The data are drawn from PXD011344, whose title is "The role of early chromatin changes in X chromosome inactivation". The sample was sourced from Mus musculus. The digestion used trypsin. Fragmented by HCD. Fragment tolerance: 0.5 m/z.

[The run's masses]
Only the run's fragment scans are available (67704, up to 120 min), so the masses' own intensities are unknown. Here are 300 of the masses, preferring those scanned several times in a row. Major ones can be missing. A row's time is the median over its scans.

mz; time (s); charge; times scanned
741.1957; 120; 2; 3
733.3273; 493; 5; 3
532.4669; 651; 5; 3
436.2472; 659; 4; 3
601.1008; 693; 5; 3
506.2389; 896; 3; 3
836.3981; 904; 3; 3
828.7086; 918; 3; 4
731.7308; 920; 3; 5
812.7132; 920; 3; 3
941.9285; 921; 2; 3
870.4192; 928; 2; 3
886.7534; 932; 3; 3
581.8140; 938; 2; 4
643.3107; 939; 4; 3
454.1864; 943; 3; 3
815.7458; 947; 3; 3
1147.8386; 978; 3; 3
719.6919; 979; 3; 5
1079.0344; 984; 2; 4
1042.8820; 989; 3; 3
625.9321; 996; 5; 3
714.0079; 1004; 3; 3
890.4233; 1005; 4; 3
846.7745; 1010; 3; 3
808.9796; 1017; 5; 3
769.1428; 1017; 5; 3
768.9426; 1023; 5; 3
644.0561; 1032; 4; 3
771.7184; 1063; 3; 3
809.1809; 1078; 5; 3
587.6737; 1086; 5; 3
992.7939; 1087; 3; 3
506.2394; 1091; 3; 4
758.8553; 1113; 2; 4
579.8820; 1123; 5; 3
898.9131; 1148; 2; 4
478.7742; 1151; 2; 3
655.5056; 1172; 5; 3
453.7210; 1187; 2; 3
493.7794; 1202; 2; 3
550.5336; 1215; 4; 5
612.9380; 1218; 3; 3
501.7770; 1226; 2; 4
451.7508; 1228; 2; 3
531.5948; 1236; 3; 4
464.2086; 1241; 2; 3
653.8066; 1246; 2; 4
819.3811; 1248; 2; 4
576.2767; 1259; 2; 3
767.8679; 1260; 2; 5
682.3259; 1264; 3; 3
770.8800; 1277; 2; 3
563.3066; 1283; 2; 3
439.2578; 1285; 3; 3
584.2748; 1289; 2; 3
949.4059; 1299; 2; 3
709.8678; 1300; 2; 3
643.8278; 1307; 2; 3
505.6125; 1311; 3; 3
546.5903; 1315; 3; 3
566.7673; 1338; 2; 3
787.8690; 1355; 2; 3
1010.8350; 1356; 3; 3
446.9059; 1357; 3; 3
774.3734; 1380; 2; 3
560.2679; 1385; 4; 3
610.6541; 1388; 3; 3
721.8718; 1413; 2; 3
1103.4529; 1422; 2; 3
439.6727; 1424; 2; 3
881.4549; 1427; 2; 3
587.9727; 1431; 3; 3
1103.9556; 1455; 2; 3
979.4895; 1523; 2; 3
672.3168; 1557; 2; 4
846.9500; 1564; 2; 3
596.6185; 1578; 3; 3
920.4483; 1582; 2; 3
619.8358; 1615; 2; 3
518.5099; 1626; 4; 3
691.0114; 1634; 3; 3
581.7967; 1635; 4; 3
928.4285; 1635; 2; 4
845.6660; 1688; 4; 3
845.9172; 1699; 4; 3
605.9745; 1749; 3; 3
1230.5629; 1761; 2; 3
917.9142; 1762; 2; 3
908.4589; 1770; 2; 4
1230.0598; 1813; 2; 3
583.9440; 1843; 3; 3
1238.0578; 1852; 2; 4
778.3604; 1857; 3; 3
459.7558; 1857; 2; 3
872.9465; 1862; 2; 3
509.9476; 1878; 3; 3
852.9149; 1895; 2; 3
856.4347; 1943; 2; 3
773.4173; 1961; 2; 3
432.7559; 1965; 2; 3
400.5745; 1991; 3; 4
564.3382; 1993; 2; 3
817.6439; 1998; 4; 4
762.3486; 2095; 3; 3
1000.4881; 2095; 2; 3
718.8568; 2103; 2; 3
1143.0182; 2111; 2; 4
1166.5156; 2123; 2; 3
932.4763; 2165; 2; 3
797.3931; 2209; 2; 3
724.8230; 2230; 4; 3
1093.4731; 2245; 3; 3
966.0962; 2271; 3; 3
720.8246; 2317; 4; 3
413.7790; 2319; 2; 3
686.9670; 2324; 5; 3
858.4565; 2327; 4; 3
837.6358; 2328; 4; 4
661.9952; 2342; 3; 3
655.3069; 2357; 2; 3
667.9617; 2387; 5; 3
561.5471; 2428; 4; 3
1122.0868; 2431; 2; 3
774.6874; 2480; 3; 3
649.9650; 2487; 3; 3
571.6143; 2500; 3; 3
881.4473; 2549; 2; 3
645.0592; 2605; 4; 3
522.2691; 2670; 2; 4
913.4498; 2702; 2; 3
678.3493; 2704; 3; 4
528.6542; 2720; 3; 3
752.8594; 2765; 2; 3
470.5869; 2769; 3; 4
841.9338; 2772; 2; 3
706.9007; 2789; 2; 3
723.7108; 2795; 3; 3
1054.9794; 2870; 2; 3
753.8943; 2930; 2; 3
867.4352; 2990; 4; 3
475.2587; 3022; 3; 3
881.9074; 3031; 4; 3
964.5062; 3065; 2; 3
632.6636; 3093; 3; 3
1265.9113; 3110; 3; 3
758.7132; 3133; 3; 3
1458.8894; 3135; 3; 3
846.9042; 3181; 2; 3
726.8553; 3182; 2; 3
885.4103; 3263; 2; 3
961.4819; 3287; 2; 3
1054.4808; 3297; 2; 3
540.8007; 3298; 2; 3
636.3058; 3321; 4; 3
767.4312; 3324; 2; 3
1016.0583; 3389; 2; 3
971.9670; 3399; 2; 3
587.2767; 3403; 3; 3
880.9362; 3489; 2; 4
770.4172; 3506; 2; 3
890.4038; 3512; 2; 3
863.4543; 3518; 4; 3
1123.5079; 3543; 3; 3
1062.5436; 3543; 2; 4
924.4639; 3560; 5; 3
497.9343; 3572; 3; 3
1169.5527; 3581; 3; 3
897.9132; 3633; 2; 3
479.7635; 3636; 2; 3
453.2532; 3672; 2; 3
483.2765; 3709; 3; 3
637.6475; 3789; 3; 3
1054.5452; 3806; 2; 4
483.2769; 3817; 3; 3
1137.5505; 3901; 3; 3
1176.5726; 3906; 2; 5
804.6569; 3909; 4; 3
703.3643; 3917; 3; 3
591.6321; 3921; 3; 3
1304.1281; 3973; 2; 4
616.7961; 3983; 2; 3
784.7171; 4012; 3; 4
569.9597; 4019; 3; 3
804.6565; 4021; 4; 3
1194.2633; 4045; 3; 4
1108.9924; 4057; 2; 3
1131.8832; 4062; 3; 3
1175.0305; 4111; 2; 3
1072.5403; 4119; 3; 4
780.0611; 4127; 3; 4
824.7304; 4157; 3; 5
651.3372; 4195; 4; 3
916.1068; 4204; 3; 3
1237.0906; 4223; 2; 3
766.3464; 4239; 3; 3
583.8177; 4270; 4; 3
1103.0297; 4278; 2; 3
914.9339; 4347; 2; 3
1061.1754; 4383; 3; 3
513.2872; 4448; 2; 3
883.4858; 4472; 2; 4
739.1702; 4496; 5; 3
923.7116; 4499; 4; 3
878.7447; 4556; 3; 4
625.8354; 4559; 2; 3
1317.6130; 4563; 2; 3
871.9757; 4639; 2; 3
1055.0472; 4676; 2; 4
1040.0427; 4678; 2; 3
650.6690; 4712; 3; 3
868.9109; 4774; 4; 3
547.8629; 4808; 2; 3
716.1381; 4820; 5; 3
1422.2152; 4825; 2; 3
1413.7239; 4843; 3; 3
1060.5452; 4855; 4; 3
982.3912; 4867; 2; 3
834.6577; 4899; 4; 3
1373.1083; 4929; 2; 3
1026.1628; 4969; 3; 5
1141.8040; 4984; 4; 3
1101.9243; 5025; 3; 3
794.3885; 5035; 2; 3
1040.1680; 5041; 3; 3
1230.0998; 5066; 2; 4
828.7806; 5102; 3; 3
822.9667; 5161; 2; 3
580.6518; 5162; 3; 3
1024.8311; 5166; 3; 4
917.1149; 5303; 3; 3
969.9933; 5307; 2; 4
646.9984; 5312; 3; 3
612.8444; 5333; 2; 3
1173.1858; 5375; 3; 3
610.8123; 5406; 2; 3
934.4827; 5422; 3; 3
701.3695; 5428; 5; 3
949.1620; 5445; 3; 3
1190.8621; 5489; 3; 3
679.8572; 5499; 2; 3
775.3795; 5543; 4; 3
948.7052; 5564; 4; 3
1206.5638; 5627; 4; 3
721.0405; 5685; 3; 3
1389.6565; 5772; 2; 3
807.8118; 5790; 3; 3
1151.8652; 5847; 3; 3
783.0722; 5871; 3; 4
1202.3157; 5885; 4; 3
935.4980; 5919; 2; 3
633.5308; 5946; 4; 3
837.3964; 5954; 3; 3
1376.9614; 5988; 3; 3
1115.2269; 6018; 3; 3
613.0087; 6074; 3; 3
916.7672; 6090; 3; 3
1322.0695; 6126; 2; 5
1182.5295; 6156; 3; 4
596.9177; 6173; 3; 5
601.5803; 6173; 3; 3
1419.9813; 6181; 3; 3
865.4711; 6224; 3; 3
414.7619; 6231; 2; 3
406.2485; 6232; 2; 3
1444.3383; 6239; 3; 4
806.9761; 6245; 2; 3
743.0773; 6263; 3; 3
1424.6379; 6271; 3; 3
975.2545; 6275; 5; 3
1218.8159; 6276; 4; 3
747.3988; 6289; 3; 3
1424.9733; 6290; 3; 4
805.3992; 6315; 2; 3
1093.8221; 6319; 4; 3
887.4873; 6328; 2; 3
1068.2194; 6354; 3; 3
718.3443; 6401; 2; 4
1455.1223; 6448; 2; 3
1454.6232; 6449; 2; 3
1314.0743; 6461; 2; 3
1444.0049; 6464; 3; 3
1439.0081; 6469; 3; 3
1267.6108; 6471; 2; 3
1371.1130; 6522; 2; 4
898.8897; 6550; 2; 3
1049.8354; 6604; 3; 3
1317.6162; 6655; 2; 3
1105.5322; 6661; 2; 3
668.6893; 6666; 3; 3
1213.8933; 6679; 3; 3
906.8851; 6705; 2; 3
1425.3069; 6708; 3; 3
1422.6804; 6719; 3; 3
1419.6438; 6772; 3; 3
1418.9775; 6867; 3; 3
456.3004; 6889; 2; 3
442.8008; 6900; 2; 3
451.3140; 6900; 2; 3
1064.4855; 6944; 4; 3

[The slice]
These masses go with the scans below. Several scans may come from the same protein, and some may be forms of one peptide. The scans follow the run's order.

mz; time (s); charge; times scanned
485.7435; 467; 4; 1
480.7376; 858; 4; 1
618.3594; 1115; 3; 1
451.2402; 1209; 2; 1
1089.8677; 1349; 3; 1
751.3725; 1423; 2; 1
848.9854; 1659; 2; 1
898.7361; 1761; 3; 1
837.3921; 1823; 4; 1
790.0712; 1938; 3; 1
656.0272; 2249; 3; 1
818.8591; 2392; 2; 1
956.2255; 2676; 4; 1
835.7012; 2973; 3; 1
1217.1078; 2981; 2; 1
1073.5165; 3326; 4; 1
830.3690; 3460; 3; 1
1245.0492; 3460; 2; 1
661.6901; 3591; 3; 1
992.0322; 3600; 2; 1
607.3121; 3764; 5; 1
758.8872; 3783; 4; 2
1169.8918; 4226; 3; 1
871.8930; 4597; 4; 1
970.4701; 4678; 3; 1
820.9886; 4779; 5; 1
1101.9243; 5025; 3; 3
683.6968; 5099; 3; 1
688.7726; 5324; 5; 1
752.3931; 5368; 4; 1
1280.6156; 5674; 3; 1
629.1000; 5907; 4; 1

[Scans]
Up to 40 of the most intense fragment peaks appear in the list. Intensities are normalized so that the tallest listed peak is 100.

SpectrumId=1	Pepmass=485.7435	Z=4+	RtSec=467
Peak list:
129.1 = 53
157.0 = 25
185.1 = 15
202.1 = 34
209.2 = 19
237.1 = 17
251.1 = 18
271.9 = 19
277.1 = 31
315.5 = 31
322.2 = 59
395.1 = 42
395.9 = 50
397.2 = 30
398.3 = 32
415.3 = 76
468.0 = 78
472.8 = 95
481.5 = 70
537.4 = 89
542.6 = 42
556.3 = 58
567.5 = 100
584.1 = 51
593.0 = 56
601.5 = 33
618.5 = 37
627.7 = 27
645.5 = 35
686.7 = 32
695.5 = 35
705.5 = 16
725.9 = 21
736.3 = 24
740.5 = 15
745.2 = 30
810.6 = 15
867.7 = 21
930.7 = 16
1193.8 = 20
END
Proposed peptide: SNLHVTSQEDAACRRPR
Match confidence: firm
From: Sickle tail protein (Skt, A2AQ25)
Peak assignments: y1-H2O+ 157.0 | b2-NH3+ 185.1 | b2+ 202.1 | y2+ 271.9 | y8+++ 315.5 | y7++ 415.3 | y8++ 472.8 | precursor-H2O++++ 481.5 | y9++ 537.4 | b10++ 556.3 | y4+ 584.1 | y10++ 601.5 | y16+++ or b12-H2O++ 618.5 | b12++ 627.7 | y12++ 695.5 | y13-H2O++ or y13-NH3++ 736.3 | y6-H2O+ 740.5 | y13++ 745.2

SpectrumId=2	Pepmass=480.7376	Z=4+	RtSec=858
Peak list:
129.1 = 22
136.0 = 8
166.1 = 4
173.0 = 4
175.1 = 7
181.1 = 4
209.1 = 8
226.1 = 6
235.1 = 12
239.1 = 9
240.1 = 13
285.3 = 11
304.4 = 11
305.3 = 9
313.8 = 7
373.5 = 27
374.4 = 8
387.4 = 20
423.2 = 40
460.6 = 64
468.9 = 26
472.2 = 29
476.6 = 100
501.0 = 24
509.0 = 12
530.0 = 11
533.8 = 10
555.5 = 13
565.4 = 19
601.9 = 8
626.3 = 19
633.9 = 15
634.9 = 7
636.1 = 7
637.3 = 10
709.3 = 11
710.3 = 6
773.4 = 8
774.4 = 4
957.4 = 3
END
Proposed peptide: QKYPHHATAIM[+15.9949]GHQER
Match confidence: firm
From: Sickle tail protein (Skt, A2AQ25)
Peak assignments: b2++ 129.1 | imm. Y 136.0 | y1+ 175.1 | b2-H2O+ 239.1 | b2-NH3+ 240.1 | y4++ 285.3 | y2+ 304.4 | y5++ 313.8 | y6++ or b6-H2O++ 387.4 | y11+++ 423.2 | y12+++ 468.9 | precursor-H2O++++ 476.6 | y13+++ 501.0 | b9-H2O++ 509.0 | y9++ 530.0 | y14+++ 555.5 | y10++ or b10-H2O++ 565.4 | y5+ 626.3 | y11++ 633.9 | b5-NH3+ 637.3 | y6+ 773.4 | y8+ 957.4

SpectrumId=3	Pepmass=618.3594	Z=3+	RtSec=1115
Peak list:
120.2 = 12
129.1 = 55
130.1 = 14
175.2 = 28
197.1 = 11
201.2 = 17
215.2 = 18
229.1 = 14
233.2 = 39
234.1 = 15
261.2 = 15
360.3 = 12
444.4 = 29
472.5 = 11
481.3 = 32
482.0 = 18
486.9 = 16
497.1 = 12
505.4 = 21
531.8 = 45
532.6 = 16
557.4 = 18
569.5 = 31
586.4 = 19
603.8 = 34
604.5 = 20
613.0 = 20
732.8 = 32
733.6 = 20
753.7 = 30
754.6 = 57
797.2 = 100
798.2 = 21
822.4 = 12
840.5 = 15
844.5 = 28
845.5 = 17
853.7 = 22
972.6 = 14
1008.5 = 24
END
Proposed peptide: FLKEEPHKLDSLLKR
Match confidence: firm
From: Sickle tail protein (Skt, A2AQ25)
Peak assignments: imm. F 120.2 | y1+ 175.2 | a2+ 233.2 | b2+ 261.2 | y8++ 486.9 | b8++ 505.4 | y13+++ 531.8 | y14+++ 569.5 | y10++ 603.8 | y12++ 732.8 | y13++ 797.2 | y7+ 844.5 | y7+ 13C 845.5 | y14++ 853.7 | y8+ 972.6

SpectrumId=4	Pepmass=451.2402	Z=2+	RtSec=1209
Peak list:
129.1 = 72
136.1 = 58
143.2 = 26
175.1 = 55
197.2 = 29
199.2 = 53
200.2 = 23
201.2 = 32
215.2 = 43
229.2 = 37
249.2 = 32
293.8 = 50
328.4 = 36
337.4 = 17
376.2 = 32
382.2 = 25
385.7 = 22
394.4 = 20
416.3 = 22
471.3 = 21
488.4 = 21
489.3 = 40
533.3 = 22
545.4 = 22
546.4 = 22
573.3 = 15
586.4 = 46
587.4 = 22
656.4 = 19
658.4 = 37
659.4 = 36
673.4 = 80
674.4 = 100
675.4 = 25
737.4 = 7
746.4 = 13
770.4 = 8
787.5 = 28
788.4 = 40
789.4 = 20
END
Proposed peptide: LDSPLSNR
Match confidence: firm
From: Synapse defective 1, Rho GTPase, homolog 2 (C. elegans) (Syde2, E9PUP1)
Peak assignments: y1+ 175.1 | a2+ 201.2 | b2+ 229.2 | y5++ 293.8 | y6++ 337.4 | y3+ 376.2 | y7-H2O++ 385.7 | y4-H2O+ 471.3 | y4+ 489.3 | y5+ 586.4 | y5+ 13C 587.4 | y6-NH3+ 656.4 | y6+ 673.4 | y7-H2O+ 770.4 | y7+ 788.4 | y7+ 13C 789.4

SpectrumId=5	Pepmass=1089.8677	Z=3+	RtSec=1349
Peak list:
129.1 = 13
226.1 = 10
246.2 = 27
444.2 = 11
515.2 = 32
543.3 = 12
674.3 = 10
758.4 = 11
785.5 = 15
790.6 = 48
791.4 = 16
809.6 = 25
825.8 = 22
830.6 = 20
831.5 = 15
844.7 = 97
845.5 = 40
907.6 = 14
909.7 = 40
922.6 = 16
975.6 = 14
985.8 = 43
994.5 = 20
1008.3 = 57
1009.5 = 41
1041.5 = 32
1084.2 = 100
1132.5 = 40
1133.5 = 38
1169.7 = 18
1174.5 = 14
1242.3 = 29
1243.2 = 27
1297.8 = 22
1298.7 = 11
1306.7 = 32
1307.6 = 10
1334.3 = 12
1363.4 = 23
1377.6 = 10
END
Proposed peptide: ATAAEVLKHQEETAHAPGQPLHCSTGSPGDVK selected as M+1
Match confidence: good
From: Sickle tail protein (Skt, A2AQ25)
Peak assignments: y1-H2O+ 129.1 | b3-H2O+ 226.1 | y2+ 246.2 | b5+ 444.2 | y5+ 515.2 | b6+ 543.3 | y16++ 790.6 | y17++ 825.8 | b16++ 844.7 | b19++ 985.8 | b30+++ or y29+++ 1008.3 | y24++ 1242.3 | y13+ or y25-NH3++ 1297.8

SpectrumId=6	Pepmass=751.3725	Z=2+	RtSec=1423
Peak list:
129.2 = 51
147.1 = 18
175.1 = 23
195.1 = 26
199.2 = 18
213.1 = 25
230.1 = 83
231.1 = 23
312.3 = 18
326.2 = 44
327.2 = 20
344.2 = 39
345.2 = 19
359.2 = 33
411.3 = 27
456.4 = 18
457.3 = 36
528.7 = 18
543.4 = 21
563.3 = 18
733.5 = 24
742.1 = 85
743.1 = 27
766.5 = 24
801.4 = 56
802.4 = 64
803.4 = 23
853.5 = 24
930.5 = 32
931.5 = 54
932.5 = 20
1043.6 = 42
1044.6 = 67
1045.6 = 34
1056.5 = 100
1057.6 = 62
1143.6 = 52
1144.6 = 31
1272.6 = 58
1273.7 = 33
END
Proposed peptide: TQESPTAEDSPVLK
Match confidence: firm
From: Synapse defective 1, Rho GTPase, homolog 2 (C. elegans) (Syde2, E9PUP1)
Peak assignments: y1-H2O+ 129.2 | y1+ 147.1 | b2-NH3+ 213.1 | b2+ 230.1 | b3+ or y3+ 359.2 | y4+ 456.4 | y10++ 528.7 | y5+ 543.4 | y11-H2O++ 563.3 | precursor-H2O++ 742.1 | y10+ 1056.5 | y10+ 13C 1057.6 | y11+ 1143.6 | y11+ 13C 1144.6 | y12+ 1272.6 | y12+ 13C 1273.7

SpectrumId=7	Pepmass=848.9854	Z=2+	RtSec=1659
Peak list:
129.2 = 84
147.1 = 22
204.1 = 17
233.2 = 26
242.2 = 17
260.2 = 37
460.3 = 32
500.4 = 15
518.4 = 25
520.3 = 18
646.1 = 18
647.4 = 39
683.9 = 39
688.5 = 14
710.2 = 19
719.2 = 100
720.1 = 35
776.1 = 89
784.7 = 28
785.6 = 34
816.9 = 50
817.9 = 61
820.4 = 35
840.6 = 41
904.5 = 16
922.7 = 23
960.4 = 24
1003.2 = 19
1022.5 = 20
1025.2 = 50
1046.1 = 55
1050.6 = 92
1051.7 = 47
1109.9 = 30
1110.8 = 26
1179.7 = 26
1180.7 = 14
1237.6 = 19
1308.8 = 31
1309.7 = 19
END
Proposed peptide: FLKEEPHKLDSLLK
Match confidence: firm
From: Sickle tail protein (Skt, A2AQ25)
Peak assignments: y1-H2O+ 129.2 | y1+ 147.1 | a2+ 233.2 | y2-H2O+ 242.2 | y2+ 260.2 | y4+ 460.3 | b4-H2O+ 500.4 | b4+ 518.4 | y11-H2O++ 646.1 | b5+ 647.4 | y6+ 688.5 | y12++ 719.2 | y9+ 1050.6 | y9+ 13C 1051.7 | y10+ 1179.7 | y10+ 13C 1180.7 | b10+ 1237.6 | y11+ 1308.8 | y11+ 13C 1309.7

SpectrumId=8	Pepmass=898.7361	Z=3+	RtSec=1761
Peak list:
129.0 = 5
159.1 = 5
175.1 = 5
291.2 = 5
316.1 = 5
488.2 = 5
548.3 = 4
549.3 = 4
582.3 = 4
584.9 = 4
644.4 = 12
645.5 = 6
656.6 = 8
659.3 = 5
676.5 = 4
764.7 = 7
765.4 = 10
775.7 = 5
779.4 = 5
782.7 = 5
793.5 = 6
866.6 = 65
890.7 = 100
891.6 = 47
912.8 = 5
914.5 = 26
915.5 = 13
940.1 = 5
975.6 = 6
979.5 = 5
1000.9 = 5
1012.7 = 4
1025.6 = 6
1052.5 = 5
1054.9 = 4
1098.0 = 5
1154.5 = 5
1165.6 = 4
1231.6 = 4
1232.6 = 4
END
Proposed peptide: no peptide assigned

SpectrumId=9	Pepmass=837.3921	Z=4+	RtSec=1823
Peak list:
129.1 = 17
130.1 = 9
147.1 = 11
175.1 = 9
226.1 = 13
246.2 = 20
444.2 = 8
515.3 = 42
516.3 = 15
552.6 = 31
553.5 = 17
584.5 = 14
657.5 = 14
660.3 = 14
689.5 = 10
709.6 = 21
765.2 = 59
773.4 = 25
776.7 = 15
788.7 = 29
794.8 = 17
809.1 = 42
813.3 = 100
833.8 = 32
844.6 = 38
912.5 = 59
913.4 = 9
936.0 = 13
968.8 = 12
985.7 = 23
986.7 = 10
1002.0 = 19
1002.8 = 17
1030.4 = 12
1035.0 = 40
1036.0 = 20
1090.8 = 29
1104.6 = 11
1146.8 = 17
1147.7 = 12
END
Proposed peptide: ATAAEVLKHQEETAHAPGQPLHCSTGS[+79.9663]PGDVK
Match confidence: fair
Lower-ranked matches: ATAAEVLKHQEETAHAPGQPLHCS[+79.9663]TGSPGDVK, speculative
These differ only in where the modification sits.
From: Sickle tail protein (Skt, A2AQ25), if the peptide is right
Peak assignments for the first candidate: y1-H2O+ 129.1 | y1+ 147.1 | b3-H2O+ 226.1 | y2+ 246.2 | b5+ 444.2 | y5+ 515.3 | y5+ 13C 516.3 | y11++ or y6-H3PO4+ 584.5 | b19+++ 657.5 | y13++ 689.5 | b15++ 809.1 | precursor-H3PO4++++ 813.3 | b16++ 844.6 | b18-H2O++ or b27-H3PO4+++ 912.5 | y27+++ 968.8 | b19++ 985.7 | y10+ 1030.4 | b31-H3PO4+++ or b30+++ 1035.0 | b21++ 1090.8

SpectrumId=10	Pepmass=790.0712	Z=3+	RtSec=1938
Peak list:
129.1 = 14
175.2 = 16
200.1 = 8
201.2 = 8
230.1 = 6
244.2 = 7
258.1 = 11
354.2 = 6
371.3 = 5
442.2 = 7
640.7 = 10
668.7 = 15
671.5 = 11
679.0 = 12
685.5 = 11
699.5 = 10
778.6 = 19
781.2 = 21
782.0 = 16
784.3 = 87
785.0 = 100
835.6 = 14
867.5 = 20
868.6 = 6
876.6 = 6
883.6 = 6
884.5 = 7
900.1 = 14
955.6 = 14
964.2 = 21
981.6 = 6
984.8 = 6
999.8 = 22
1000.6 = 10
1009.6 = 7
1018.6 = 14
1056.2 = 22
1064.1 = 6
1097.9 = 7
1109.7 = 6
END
Proposed peptide: QELAQEEGINQALREEAQRR
Match confidence: good
From: Centrosomal protein of 85 kDa (Cep85, Q8BMK0)
Peak assignments: y1+ 175.2 | b2+ 258.1 | b3-NH3+ 354.2 | b3+ 371.3 | b4+ 442.2 | a6+ 671.5 | b6+ 699.5 | precursor-H2O+++ 784.3 | y14++ 835.6 | b8-H2O+ 867.5 | b8-H2O+ 13C 868.6 | y15++ 900.1 | b17++ 955.6 | y16++ 964.2 | b9-NH3+ 981.6 | y17++ 999.8 | y18++ 1056.2 | b19++ 1097.9

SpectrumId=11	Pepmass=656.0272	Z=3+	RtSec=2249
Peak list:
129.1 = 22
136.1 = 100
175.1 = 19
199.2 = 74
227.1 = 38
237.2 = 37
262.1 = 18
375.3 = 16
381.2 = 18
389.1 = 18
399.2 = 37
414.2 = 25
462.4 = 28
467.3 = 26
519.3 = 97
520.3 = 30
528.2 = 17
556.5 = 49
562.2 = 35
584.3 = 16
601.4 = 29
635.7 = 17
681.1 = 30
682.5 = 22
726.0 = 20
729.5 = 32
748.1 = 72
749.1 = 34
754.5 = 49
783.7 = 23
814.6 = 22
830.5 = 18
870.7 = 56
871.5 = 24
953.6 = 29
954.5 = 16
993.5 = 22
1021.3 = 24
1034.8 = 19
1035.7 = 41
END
Proposed peptide: LLSSAPYQLYTKPSAAQK
Match confidence: good
From: DNA repair protein REV1 (Rev1, Q920Q2)
Peak assignments: y1-H2O+ 129.1 | imm. Y 136.1 | a2+ 199.2 | b2+ 227.1 | y4-H2O+ 399.2 | y6-NH3+ 584.3 | y6+ 601.4 | y7+ 729.5 | y13++ 748.1 | y14++ 783.7 | y8+ 830.5 | y16++ 870.7 | y9+ 993.5

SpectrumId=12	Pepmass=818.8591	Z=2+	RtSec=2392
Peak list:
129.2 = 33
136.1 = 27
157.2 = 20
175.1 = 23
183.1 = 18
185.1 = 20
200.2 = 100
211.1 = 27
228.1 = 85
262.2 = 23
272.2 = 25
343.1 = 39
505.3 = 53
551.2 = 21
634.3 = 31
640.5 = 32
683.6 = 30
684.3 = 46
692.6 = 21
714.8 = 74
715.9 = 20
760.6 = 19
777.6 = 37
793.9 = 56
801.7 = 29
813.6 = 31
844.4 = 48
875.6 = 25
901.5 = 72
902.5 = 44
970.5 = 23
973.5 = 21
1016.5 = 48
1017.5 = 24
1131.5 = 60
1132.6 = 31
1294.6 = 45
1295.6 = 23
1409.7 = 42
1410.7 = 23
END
Proposed peptide: NLDYDDGPLEGGESR
Match confidence: firm
From: Synapse defective 1, Rho GTPase, homolog 2 (C. elegans) (Syde2, E9PUP1)
Peak assignments: imm. Y 136.1 | y1-H2O+ 157.2 | y1+ 175.1 | a2+ 200.2 | b2-NH3+ 211.1 | b2+ 228.1 | y2+ 262.2 | b3+ 343.1 | y5+ 505.3 | y6+ 634.3 | y8+ 844.4 | y9+ 901.5 | y9+ 13C 902.5 | y10+ 1016.5 | y10+ 13C 1017.5 | y11+ 1131.5 | y12+ 1294.6 | y12+ 13C 1295.6 | y13+ 1409.7 | y13+ 13C 1410.7

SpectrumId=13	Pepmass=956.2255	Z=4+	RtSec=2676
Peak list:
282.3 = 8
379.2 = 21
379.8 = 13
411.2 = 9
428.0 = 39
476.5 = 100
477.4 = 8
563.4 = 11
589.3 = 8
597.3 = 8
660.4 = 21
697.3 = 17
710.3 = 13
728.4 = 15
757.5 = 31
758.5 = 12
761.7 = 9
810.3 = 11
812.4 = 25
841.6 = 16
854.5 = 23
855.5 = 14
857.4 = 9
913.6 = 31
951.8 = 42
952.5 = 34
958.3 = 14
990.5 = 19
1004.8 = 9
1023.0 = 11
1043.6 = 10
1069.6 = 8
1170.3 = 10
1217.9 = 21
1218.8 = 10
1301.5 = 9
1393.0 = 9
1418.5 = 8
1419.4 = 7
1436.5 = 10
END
Proposed peptide: GDAAGDKLELSEDSPNSEQELDKIGGKSPPPPPPPPR
Match confidence: good
From: Sickle tail protein (Skt, A2AQ25)
Peak assignments: y5++ 282.3 | y7++ 379.2 | y8++ 428.0 | y9++ 476.5 | y5+ 563.4 | b7-H2O+ 597.3 | y6+ 660.4 | y14++ 697.3 | b8-H2O+ 710.3 | b8+ 728.4 | y7+ 757.5 | y7+ 13C 758.5 | y15++ 761.7 | y23+++ 812.4 | y8+ 854.5 | y8+ 13C 855.5 | b9+ 857.4 | b10-H2O+ 952.5 | b29+++ 990.5 | y30+++ 1069.6 | y33+++ 1170.3 | y23++ 1217.9 | b13+ 1301.5 | b27++ 1393.0 | y27-NH3++ 1418.5 | b28++ 1436.5

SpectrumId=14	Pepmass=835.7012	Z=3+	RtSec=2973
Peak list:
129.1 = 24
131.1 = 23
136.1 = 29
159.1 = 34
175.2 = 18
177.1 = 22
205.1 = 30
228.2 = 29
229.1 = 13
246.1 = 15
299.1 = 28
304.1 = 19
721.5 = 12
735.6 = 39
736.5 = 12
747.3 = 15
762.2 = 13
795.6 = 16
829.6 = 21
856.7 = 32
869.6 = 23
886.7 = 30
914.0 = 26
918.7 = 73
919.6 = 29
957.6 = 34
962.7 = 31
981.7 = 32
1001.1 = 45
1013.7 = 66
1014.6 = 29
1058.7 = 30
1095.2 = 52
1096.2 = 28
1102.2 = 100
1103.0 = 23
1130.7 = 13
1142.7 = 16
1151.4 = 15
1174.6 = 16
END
Proposed peptide: SASAYCSPSLQAEM[+15.9949]HMEQSLYR
Match confidence: tentative
Lower-ranked matches: SASAYCSPSLQAEMHM[+15.9949]EQSLYR, tentative
These differ only in where the modification sits.
From: Sickle tail protein (Skt, A2AQ25)
Peak assignments for the first candidate: a2+ 131.1 | imm. Y 136.1 | b2+ 159.1 | y1+ 175.2 | b3-H2O+ 228.2 | b3+ 246.1 | b4-H2O+ 299.1 | y6+ 795.6 | y15++ 918.7 | y17++ 1013.7 | y18++ 1095.2 | y19++ 1130.7

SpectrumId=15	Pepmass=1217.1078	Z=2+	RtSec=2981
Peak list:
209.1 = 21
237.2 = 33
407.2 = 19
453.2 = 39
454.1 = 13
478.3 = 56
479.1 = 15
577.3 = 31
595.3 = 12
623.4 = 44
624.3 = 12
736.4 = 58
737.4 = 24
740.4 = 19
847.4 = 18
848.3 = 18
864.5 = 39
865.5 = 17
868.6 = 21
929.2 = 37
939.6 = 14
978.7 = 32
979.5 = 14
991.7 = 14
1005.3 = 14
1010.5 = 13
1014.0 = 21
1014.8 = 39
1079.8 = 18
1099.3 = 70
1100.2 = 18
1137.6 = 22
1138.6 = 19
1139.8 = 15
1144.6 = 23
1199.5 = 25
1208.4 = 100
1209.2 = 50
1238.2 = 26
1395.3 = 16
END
Proposed peptide: HVTDGLLKGTDASQAAQYVAMEK
Match confidence: firm
From: Sickle tail protein (Skt, A2AQ25)
Peak assignments: a2+ 209.1 | b2+ 237.2 | y3+ 407.2 | b4+ 453.2 | b4+ 13C 454.1 | y4+ 478.3 | y4+ 13C 479.1 | y5+ 577.3 | a6+ 595.3 | b6+ 623.4 | b6+ 13C 624.3 | b7+ 736.4 | b7+ 13C 737.4 | y6+ 740.4 | b8-NH3+ or b17++ 847.4 | b8+ 864.5 | b8+ 13C 865.5 | y7+ 868.6 | b18++ 929.2 | y8+ 939.6 | b19++ 978.7 | y9+ 1010.5 | b20++ 1014.0 | b21++ 1079.8 | y21++ 1099.3 | b11+ 1137.6 | y10+ 1138.6 | y10+ 13C 1139.8 | precursor-H2O++ 1208.4

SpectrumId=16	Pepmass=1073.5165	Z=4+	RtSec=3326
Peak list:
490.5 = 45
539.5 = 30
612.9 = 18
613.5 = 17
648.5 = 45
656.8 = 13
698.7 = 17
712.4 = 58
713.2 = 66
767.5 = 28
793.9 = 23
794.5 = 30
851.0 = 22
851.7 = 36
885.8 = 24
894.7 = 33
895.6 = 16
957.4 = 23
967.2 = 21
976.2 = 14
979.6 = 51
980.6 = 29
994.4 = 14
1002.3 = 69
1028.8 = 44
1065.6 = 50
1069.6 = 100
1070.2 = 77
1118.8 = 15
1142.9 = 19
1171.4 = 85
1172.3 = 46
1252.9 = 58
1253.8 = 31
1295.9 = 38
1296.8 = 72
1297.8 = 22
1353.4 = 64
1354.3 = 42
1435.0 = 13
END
Proposed peptide: NGLHRPVSTDFAQYNSYGDISGGVRDYQTLPDGHMPAVR
Match confidence: good
From: Actin-binding LIM protein 1 (Ablim1, Q8K4G5)
Peak assignments: y9++ 490.5 | b10++ 539.5 | b11++ 612.9 | b12++ 648.5 | b13++ 712.4 | y7+ 767.5 | b14++ 793.9 | b15++ 851.0 | b16++ 894.7 | b17-H2O++ 967.2 | b17++ 976.2 | y9+ 979.6 | y9+ 13C 980.6 | y19++ 1028.8 | b20++ 1118.8 | y21++ 1142.9 | y22++ 1171.4 | y23++ 1252.9 | b12+ or y24++ 1295.9 | y25++ 1353.4 | y26++ 1435.0

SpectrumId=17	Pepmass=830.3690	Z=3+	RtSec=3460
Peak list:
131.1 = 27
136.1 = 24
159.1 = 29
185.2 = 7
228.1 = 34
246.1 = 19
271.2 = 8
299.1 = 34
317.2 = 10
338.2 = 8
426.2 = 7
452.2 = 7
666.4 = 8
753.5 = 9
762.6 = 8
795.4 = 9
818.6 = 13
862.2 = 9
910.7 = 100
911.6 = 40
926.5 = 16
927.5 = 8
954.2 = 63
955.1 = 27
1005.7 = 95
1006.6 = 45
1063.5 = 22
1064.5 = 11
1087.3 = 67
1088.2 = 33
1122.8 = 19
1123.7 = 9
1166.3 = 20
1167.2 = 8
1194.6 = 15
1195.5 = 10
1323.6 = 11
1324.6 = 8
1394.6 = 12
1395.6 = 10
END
Proposed peptide: SASAYCSPSLQAEMHMEQSLYR
Match confidence: firm
From: Sickle tail protein (Skt, A2AQ25)
Peak assignments: a2+ 131.1 | imm. Y 136.1 | b2+ 159.1 | b3-H2O+ 228.1 | b3+ 246.1 | b4-H2O+ 299.1 | b4+ 317.2 | y2+ 338.2 | a5+ 452.2 | y5+ 666.4 | y6+ 795.4 | y13++ 818.6 | y14++ 862.2 | y15++ 910.7 | y7+ 926.5 | y7+ 13C 927.5 | y16++ 954.2 | y17++ 1005.7 | y8+ 1063.5 | y8+ 13C 1064.5 | y18++ 1087.3 | y19++ 1122.8 | y20++ 1166.3 | y9+ 1194.6 | y9+ 13C 1195.5 | y10+ 1323.6 | y10+ 13C 1324.6 | y11+ 1394.6 | y11+ 13C 1395.6

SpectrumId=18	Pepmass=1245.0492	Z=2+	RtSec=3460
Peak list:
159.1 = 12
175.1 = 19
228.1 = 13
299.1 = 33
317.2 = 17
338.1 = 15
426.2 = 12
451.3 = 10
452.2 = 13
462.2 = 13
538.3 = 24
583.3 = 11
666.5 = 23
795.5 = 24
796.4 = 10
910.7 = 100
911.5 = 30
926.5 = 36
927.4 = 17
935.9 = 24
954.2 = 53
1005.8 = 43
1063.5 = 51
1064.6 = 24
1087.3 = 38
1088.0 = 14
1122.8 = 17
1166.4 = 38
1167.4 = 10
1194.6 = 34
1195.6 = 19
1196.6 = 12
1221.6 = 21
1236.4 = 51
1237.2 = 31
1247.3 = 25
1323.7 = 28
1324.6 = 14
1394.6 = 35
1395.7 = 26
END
Same neutral mass as scan 17, in a different charge state and at about the same time. Recurring here: that scan's y9+, y10+, y11+, y15++, y16++, y17++, y18++ and y19++.
Proposed peptide: SASAYCSPSLQAEMHMEQSLYR
Match confidence: firm
From: Sickle tail protein (Skt, A2AQ25)
Peak assignments: b2+ 159.1 | y1+ 175.1 | b3-H2O+ 228.1 | b4-H2O+ 299.1 | b4+ 317.2 | y2+ 338.1 | y3+ 451.3 | a5+ 452.2 | b5-H2O+ 462.2 | y4+ 538.3 | b6+ 583.3 | y5+ 666.5 | y6+ 795.5 | y6+ 13C 796.4 | y15++ 910.7 | y7+ 926.5 | y7+ 13C 927.4 | y16++ 954.2 | y17++ 1005.8 | y8+ 1063.5 | y8+ 13C 1064.6 | y18++ 1087.3 | y19++ 1122.8 | y20++ or b12+ 1166.4 | y9+ 1194.6 | y9+ 13C 1195.6 | precursor-H2O++ 1236.4 | y10+ 1323.7 | y10+ 13C 1324.6 | y11+ 1394.6 | y11+ 13C 1395.7

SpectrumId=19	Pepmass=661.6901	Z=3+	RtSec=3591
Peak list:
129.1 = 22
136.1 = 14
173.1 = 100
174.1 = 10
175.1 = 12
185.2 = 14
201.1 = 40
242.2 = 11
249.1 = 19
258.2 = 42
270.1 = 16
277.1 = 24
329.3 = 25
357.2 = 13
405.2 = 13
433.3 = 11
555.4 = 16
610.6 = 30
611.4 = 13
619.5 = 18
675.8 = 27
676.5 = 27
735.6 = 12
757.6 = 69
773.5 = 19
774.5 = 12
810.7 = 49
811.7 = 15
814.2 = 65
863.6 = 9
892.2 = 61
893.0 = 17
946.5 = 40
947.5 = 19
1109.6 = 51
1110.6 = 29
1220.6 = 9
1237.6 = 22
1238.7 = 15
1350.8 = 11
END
Proposed peptide: SLGVLYLQYGDETKQLR
Match confidence: firm
From: Sickle tail protein (Skt, A2AQ25)
Peak assignments: imm. Y 136.1 | a2+ 173.1 | y1+ 175.1 | b2+ 201.1 | b3+ 258.2 | y2-H2O+ 270.1 | a4+ 329.3 | b4+ 357.2 | y9++ 555.4 | y10++ 619.5 | y11++ 675.8 | y12++ 757.6 | y6+ 774.5 | y13++ 814.2 | y14++ 863.6 | y15++ 892.2 | y8+ 946.5 | y8+ 13C 947.5 | y9+ 1109.6 | y9+ 13C 1110.6 | y10-NH3+ 1220.6 | y10+ 1237.6 | y10+ 13C 1238.7 | y11+ 1350.8

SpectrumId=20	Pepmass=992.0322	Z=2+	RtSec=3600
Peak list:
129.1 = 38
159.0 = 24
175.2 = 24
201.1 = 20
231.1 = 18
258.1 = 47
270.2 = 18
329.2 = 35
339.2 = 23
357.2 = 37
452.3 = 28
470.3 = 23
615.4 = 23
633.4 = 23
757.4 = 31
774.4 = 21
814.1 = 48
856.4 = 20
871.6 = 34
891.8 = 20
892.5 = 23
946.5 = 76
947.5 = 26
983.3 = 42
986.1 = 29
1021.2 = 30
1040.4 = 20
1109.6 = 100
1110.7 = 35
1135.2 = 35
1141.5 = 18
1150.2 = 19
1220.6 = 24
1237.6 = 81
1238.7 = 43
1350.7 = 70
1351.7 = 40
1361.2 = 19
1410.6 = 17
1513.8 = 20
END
The same neutral mass as scan 19, at another charge and at about the same time. The peaks in common include scan 19's b4+, y1+, y6+, y8+, y9+, y10+, y11+ and y13++.
Proposed peptide: SLGVLYLQYGDETKQLR
Match confidence: firm
From: Sickle tail protein (Skt, A2AQ25)
Peak assignments: y1+ 175.2 | b2+ 201.1 | b3+ 258.1 | y2-H2O+ 270.2 | a4+ 329.2 | b4-H2O+ 339.2 | b4+ 357.2 | b5-H2O+ 452.3 | b5+ 470.3 | b6-H2O+ 615.4 | b6+ 633.4 | y12++ or y6-NH3+ 757.4 | y6+ 774.4 | y13++ 814.1 | b8-H2O+ 856.4 | y8+ 946.5 | y8+ 13C 947.5 | precursor-H2O++ 983.3 | y9+ 1109.6 | y9+ 13C 1110.7 | y10-NH3+ 1220.6 | y10+ 1237.6 | y10+ 13C 1238.7 | y11+ 1350.7 | y11+ 13C 1351.7 | y12+ 1513.8

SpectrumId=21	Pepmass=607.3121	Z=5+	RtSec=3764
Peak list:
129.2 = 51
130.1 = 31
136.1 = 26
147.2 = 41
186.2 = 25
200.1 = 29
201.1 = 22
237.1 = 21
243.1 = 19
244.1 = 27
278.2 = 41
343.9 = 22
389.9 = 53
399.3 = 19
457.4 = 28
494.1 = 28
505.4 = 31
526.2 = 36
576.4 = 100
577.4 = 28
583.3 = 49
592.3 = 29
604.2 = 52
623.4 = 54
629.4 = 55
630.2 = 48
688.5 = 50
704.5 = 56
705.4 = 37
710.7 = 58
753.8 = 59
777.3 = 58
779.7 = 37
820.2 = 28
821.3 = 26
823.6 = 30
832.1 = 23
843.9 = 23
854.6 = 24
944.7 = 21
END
Proposed peptide: RQNLEHYNGKEFEKLLEEAQANIMK
Match confidence: firm
From: Sickle tail protein (Skt, A2AQ25)
Peak assignments: a1+ or y1-H2O+ 129.2 | imm. Y 136.1 | y1+ 147.2 | b3++ 200.1 | y2+ 278.2 | b6++ 389.9 | b3+ 399.3 | y4+ 505.4 | y5+ 576.4 | y5+ 13C 577.4 | b14+++ 592.3 | b5-H2O+ 623.4 | y6+ 704.5 | b17+++ 710.7 | b18+++ 753.8 | b19+++ 777.3 | b13++ 823.6

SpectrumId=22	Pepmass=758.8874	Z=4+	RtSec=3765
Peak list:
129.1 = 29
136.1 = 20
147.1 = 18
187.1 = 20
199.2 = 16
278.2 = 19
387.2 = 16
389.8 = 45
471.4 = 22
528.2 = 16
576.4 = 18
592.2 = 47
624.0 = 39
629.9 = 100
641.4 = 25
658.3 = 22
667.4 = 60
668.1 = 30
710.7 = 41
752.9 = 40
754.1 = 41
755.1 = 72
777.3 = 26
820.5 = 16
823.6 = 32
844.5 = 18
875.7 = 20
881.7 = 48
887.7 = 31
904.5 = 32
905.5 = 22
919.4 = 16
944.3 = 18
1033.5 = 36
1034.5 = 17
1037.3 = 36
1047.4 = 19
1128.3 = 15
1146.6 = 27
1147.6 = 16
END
Same neutral mass as scan 21, at another charge and at about the same time. The peaks in common include that scan's b6++, b13++, b14+++, b17+++, b19+++, y1+, y2+ and y5+.
Proposed peptide: RQNLEHYNGKEFEKLLEEAQANIMK
Match confidence: firm
From: Sickle tail protein (Skt, A2AQ25)
Peak assignments: a1+ or y1-H2O+ 129.1 | imm. Y 136.1 | y1+ 147.1 | y2+ 278.2 | b6++ 389.8 | b7++ 471.4 | b8++ 528.2 | y5+ 576.4 | b14+++ 592.2 | b15+++ 629.9 | b5+ 641.4 | b16+++ 667.4 | b17+++ 710.7 | b19+++ 777.3 | b13++ 823.6 | b22+++ 881.7 | b14++ 887.7 | y8+ 904.5 | y8+ 13C 905.5 | b23+++ 919.4 | b15++ 944.3 | y9+ 1033.5 | y9+ 13C 1034.5 | y19++ 1128.3 | y10+ 1146.6 | y10+ 13C 1147.6

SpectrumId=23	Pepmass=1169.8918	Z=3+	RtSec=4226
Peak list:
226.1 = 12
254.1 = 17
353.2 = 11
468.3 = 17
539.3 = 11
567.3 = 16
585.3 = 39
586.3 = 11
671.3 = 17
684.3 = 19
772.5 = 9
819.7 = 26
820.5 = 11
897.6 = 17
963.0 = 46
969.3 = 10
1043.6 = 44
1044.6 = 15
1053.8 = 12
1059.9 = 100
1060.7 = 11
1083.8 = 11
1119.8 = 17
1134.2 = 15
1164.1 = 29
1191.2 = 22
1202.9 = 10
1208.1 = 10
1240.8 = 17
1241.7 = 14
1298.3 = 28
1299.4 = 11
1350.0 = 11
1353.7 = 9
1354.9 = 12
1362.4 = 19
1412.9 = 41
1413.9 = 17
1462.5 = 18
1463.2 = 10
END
Proposed peptide: ESDPGVVTQDVNTTTAVLQNENEYMTPVRDGK
Match confidence: good
From: Non-SMC condensin I complex, subunit G (Ncapg, E9PWG6)
Peak assignments: b5-H2O+ 468.3 | b6-H2O+ 567.3 | b6+ 585.3 | b6+ 13C 586.3 | y6+ 671.3 | b7+ 684.3 | y7+ 772.5 | y15++ 897.6 | y29+++ 1059.9 | y19++ 1083.8 | y20++ 1134.2 | precursor-H2O+++ 1164.1 | y21++ 1191.2 | y22++ 1240.8 | y23++ 1298.3 | y24++ 1362.4 | y25++ 1412.9 | y26++ 1462.5

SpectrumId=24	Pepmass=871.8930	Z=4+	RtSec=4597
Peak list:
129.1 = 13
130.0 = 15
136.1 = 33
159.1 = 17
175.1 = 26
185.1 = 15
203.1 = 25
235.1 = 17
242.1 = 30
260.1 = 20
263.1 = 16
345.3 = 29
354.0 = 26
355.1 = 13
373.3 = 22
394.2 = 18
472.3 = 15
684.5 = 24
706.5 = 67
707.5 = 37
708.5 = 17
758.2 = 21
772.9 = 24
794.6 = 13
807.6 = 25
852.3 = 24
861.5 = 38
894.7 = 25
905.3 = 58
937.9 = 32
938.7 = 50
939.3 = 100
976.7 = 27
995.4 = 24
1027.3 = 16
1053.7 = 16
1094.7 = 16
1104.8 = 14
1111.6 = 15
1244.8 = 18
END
Proposed peptide: DFMYLPSAAGENGSQQSWFPAVGHEREGEMR selected as M+1
Match confidence: fair
Lower-ranked matches: DFMYLPSAAGEN[+0.9840]GSQQSWFPAVGHEREGEMR, speculative
Either deamidation, or the instrument picked a heavier isotope.
From: Centrosomal protein of 85 kDa (Cep85, Q8BMK0)
Peak assignments for the first candidate: imm. Y 136.1 | imm. W 159.1 | y1+ 175.1 | a2+ 235.1 | b2+ 263.1 | b3+ 394.2 | y12++ 684.5 | y13++ 758.2 | y15++ 894.7 | y26+++ 938.7 | y27+++ or b18-H2O++ 976.7 | y19++ 1094.7 | y22++ 1244.8

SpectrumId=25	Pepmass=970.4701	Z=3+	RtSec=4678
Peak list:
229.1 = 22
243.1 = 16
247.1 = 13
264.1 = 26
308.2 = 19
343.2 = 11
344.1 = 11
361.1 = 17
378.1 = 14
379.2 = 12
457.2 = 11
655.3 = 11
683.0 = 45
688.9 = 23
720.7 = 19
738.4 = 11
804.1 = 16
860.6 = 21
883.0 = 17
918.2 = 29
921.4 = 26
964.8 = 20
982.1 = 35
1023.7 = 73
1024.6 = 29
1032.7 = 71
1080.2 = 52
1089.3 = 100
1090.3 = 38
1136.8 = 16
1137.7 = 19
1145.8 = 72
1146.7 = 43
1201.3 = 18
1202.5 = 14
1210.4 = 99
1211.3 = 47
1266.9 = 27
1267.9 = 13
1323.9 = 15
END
Proposed peptide: VAHAKEENLSMHQMLDQTLLELNNM
Match confidence: firm
From: Isoform 2 of Tropomyosin alpha-1 chain (Tpm1, P58771-2) (or a close relative)
Peak assignments: y2-NH3+ 247.1 | y2+ 264.1 | b3+ 308.2 | y3-NH3+ or b4-H2O+ 361.1 | y3+ 378.1 | b17+++ 655.3 | b18+++ 688.9 | b13++ 738.4 | b14++ 804.1 | b15++ 860.6 | b23+++ 883.0 | b16++ 918.2 | precursor-H2O+++ 964.8 | b17++ 982.1 | b18-H2O++ 1023.7 | b18++ 1032.7 | b19-H2O++ 1080.2 | b19++ 1089.3 | b20-H2O++ 1136.8 | y19++ 1137.7 | b20++ 1145.8 | b21-H2O++ 1201.3 | b21++ 1210.4 | b22++ 1266.9 | b23++ 1323.9

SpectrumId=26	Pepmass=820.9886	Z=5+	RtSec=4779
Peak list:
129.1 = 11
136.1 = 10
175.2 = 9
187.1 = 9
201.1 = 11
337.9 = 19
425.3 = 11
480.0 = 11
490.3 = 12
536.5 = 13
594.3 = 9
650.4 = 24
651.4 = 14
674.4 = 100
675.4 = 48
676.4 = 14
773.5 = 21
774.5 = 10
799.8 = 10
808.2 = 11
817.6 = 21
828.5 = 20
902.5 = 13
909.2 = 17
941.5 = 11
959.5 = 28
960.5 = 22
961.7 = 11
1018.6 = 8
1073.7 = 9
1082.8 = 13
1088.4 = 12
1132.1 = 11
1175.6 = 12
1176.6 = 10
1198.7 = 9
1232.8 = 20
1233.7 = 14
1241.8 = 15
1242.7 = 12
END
Proposed peptide: LSHSPQPPNLGDPVEHLSETSGDSLEAMSEGEVPSPFAR
Match confidence: good
From: Sickle tail protein (Skt, A2AQ25)
Peak assignments: y1+ 175.2 | b2+ 201.1 | y6++ 337.9 | b4+ 425.3 | b9++ 480.0 | y4+ 490.3 | b10++ 536.5 | b6+ 650.4 | y6+ 674.4 | y6+ 13C 675.4 | y7+ 773.5 | y7+ 13C 774.5 | precursor-H2O^5 817.6 | y8+ 902.5 | b26+++ 909.2 | b9-NH3+ or y9-H2O+ 941.5 | y9+ 959.5 | y11+ 1175.6 | y11+ 13C 1176.6 | b24-H2O++ 1232.8 | b24++ 1241.8

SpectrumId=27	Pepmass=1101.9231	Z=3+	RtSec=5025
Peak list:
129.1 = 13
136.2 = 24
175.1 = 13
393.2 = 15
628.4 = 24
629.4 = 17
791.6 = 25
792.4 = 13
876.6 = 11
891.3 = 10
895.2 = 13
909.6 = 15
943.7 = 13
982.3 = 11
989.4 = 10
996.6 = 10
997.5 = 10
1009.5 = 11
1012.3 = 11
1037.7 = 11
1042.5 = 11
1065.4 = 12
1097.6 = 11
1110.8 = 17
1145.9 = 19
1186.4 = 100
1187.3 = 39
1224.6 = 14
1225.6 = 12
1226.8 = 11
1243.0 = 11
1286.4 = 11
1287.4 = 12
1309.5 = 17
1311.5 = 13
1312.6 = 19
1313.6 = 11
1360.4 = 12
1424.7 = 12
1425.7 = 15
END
Proposed peptide: VLGSVEFSLPPSQPLPAGTSPIHTSLLDMRR selected as M+1
Match confidence: speculative
Lower-ranked matches: VLGSVEFSLPPSQ[+0.9840]PLPAGTSPIHTSLLDMRR, speculative
From: Sickle tail protein (Skt, A2AQ25), if the peptide is right
Peak assignments for the first candidate: y1+ 175.1 | y16++ 876.6 | y28+++ 1012.3 | y22++ 1186.4 | y10-NH3+ 1224.6 | y10-NH3+ 13C 1225.6 | y23++ 1243.0 | y24++ 1286.4 | y26++ 1424.7 | y12+ 1425.7

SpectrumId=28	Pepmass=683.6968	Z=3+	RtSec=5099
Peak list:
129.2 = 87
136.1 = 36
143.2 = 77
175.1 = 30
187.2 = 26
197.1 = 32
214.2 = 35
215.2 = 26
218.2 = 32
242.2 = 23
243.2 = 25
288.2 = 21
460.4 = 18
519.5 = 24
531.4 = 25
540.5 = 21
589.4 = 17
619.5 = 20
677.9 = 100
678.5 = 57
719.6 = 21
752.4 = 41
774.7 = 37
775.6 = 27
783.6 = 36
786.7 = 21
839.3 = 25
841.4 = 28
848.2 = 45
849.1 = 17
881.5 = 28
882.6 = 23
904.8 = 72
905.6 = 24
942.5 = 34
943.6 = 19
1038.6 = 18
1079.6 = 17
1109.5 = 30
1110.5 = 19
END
Proposed peptide: QLLEQSLKDLEYELEAK
Match confidence: firm
From: Cingulin-like protein 1 (Cgnl1, Q6AW69)
Peak assignments: y1-H2O+ 129.2 | imm. Y 136.1 | a2+ 214.2 | y2+ 218.2 | b2+ 242.2 | y4+ 460.4 | b9-H2O++ 519.5 | y5+ 589.4 | y10++ 619.5 | precursor-H2O+++ 677.9 | y12++ 719.6 | y6+ 752.4 | y13++ 783.6 | b13-H2O++ 786.7 | y14++ 848.2 | y7+ 881.5 | y15++ 904.8 | y9+ 1109.5 | y9+ 13C 1110.5

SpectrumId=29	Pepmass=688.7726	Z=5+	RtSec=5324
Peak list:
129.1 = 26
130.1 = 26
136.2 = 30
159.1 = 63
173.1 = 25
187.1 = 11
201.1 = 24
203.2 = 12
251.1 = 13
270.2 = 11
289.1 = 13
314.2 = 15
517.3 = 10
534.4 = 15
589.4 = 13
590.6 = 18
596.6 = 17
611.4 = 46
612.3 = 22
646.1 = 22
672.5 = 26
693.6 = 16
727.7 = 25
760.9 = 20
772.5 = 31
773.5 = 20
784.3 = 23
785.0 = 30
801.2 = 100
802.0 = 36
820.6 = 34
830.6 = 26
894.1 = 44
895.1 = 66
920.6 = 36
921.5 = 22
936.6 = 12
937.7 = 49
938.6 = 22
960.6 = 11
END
Proposed peptide: LRPEDPVLKELYLSWGSILERDGHYAIAAK
Match confidence: good
From: Gem-associated protein 5 (Gemin5, Q8BX17)
Peak assignments: y1-H2O+ 129.1 | y1-NH3+ 130.1 | imm. Y 136.2 | imm. W 159.1 | y2-NH3+ 201.1 | b2+ 270.2 | y3+ 289.1 | y15+++ 534.4 | b10++ 589.4 | y16+++ 596.6 | b5+ 611.4 | b5+ 13C 612.3 | b11++ 646.1 | y12++ 672.5 | b12++ 727.7 | y14++ 772.5 | b13++ 784.3 | y15++ 801.2 | y8+ 830.6 | y16++ 894.1 | b8+ or b15++ 920.6 | y17++ 937.7

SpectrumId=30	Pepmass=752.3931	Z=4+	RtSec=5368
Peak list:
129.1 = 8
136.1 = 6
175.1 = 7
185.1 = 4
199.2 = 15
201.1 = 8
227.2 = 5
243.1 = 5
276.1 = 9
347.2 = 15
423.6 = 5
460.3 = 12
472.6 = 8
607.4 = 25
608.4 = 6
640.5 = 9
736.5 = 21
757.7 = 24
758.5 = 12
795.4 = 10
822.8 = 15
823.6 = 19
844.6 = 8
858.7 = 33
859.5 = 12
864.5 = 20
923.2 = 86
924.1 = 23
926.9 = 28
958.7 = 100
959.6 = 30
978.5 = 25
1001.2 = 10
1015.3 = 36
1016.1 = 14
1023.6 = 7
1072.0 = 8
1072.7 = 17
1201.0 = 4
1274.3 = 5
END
Proposed peptide: AGALRLPSERLDFSMAEALNQEFLATR
Match confidence: firm
From: Peripherin (Prph, P15331)
Peak assignments: b2+ 129.1 | y1+ 175.1 | y2+ 276.1 | y3+ 347.2 | y4+ 460.3 | y5+ 607.4 | y5+ 13C 608.4 | b12++ 640.5 | y6+ 736.5 | b14++ 757.7 | b15++ 822.8 | b16++ 858.7 | y7+ 864.5 | b17++ 923.2 | b18++ 958.7 | y8+ 978.5 | b19++ 1015.3 | a10+ 1023.6 | b20++ 1072.0 | b22++ 1201.0 | b23++ 1274.3

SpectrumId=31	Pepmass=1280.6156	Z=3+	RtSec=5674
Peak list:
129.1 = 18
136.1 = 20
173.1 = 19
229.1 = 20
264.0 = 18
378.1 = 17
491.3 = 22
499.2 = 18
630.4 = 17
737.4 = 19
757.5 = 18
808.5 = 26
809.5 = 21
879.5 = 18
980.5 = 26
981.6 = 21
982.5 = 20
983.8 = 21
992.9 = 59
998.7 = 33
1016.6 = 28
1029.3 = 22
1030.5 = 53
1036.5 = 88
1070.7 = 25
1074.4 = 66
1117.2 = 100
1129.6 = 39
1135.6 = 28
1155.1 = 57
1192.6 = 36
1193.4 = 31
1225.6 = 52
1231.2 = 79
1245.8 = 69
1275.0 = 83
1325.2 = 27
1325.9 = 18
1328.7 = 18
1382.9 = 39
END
Proposed peptide: SIDDLEEKVAHAKEENLSMHQMLDQTLLELNNM selected as M+1
Match confidence: tentative
From: Isoform 2 of Tropomyosin alpha-1 chain (Tpm1, P58771-2) (or a close relative), if the peptide is right
Peak assignments: a2+ 173.1 | y2+ 264.0 | y3+ 378.1 | y4+ 491.3 | b26+++ 998.7 | b9+ 1029.3 | b27+++ 1036.5 | b19++ 1070.7 | b29+++ 1117.2 | b31+++ 1192.6 | b23++ 1325.2 | b24++ 1382.9

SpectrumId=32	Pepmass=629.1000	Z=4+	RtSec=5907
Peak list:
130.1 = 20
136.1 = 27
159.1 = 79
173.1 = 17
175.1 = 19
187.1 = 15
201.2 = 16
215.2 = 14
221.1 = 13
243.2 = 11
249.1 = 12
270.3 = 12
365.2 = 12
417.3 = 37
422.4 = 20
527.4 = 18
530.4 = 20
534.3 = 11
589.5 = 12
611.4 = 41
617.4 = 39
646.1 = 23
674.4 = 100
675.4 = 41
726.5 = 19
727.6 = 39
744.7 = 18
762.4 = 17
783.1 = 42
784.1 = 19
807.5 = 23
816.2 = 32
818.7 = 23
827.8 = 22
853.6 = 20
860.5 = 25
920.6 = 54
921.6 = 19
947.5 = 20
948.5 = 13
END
Compared with scan 29, the neutral mass is about 926.46 Da lighter. Shared peaks include that scan's b2+, b5+, b10++, b11++ and b12++.
Proposed peptide: LRPEDPVLKELYLSWGSILER
Match confidence: firm
From: Gem-associated protein 5 (Gemin5, Q8BX17)
Peak assignments: imm. Y 136.1 | imm. W 159.1 | y1+ 175.1 | b4++ 249.1 | b2+ 270.3 | y3+ 417.3 | y4+ 530.4 | b10++ 589.5 | b5+ 611.4 | y5+ 617.4 | b11++ 646.1 | y6+ 674.4 | y6+ 13C 675.4 | b12++ 727.6 | b7+ 807.5 | b14-H2O++ 818.7 | b14++ 827.8 | y7+ 860.5 | b8+ or b15++ 920.6 | y8+ 947.5 | y8+ 13C 948.5

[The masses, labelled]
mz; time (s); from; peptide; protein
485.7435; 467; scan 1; SNLHVTSQEDAACRRPR; Skt
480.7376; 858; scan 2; QKYPHHATAIM[+15.9949]GHQER; Skt
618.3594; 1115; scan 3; FLKEEPHKLDSLLKR; Skt
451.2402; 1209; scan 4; LDSPLSNR; Syde2
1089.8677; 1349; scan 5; ATAAEVLKHQEETAHAPGQPLHCSTGSPGDVK selected as M+1; Skt
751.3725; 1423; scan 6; TQESPTAEDSPVLK; Syde2
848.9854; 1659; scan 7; FLKEEPHKLDSLLK; Skt
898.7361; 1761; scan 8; unknown; -
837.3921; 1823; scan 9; ATAAEVLKHQEETAHAPGQPLHCSTGS[+79.9663]PGDVK (uncertain); Skt, if the peptide is right
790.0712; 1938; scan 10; QELAQEEGINQALREEAQRR; Cep85
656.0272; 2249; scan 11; LLSSAPYQLYTKPSAAQK; Rev1
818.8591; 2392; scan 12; NLDYDDGPLEGGESR; Syde2
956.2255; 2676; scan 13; GDAAGDKLELSEDSPNSEQELDKIGGKSPPPPPPPPR; Skt
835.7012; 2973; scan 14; SASAYCSPSLQAEM[+15.9949]HMEQSLYR (site uncertain); Skt
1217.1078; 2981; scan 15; HVTDGLLKGTDASQAAQYVAMEK; Skt
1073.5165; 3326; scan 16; NGLHRPVSTDFAQYNSYGDISGGVRDYQTLPDGHMPAVR; Ablim1
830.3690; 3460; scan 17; SASAYCSPSLQAEMHMEQSLYR; Skt
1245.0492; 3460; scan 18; SASAYCSPSLQAEMHMEQSLYR; Skt
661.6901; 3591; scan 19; SLGVLYLQYGDETKQLR; Skt
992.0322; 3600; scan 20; SLGVLYLQYGDETKQLR; Skt
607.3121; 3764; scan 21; RQNLEHYNGKEFEKLLEEAQANIMK; Skt
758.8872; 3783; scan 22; RQNLEHYNGKEFEKLLEEAQANIMK; Skt
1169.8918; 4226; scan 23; ESDPGVVTQDVNTTTAVLQNENEYMTPVRDGK; Ncapg
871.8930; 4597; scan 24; DFMYLPSAAGENGSQQSWFPAVGHEREGEMR selected as M+1 (uncertain); Cep85
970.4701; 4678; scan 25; VAHAKEENLSMHQMLDQTLLELNNM; Tpm1 (or a close relative)
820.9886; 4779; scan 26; LSHSPQPPNLGDPVEHLSETSGDSLEAMSEGEVPSPFAR; Skt
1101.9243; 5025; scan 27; VLGSVEFSLPPSQPLPAGTSPIHTSLLDMRR selected as M+1 (only a guess); Skt, if the peptide is right
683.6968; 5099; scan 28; QLLEQSLKDLEYELEAK; Cgnl1
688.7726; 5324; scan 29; LRPEDPVLKELYLSWGSILERDGHYAIAAK; Gemin5
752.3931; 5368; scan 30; AGALRLPSERLDFSMAEALNQEFLATR; Prph
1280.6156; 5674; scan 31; SIDDLEEKVAHAKEENLSMHQMLDQTLLELNNM selected as M+1 (only a guess); Tpm1 (or a close relative), if the peptide is right
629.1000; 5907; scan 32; LRPEDPVLKELYLSWGSILER; Gemin5

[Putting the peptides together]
- Scans 1, 2, 3, 5, 7, 13, 14, 15, 17, 18, 19, 20, 21, 22 and 26: 11 peptides of Sickle tail protein (Skt, A2AQ25). These scans cover residues 28-44, 99-114, 124-162, 183-199, 431-452, 792-806, 820-874, 981-1005 and 1022-1058 of its 1946 residues. Scans 9 and 27 may belong here too.
- Scans 4, 6 and 12: 3 peptides of Synapse defective 1, Rho GTPase, homolog 2 (C. elegans) (Syde2, E9PUP1). These scans cover residues 588-601, 1201-1208 and 1230-1244 of its 1314 residues.
- Scans 10 and 24: 2 peptides of Centrosomal protein of 85 kDa (Cep85, Q8BMK0). These scans cover residues 146-176 and 601-620 of its 761 residues.
- Scans 29 and 32: 2 peptides of Gem-associated protein 5 (Gemin5, Q8BX17). These scans cover residues 1014-1043 of its 1502 residues.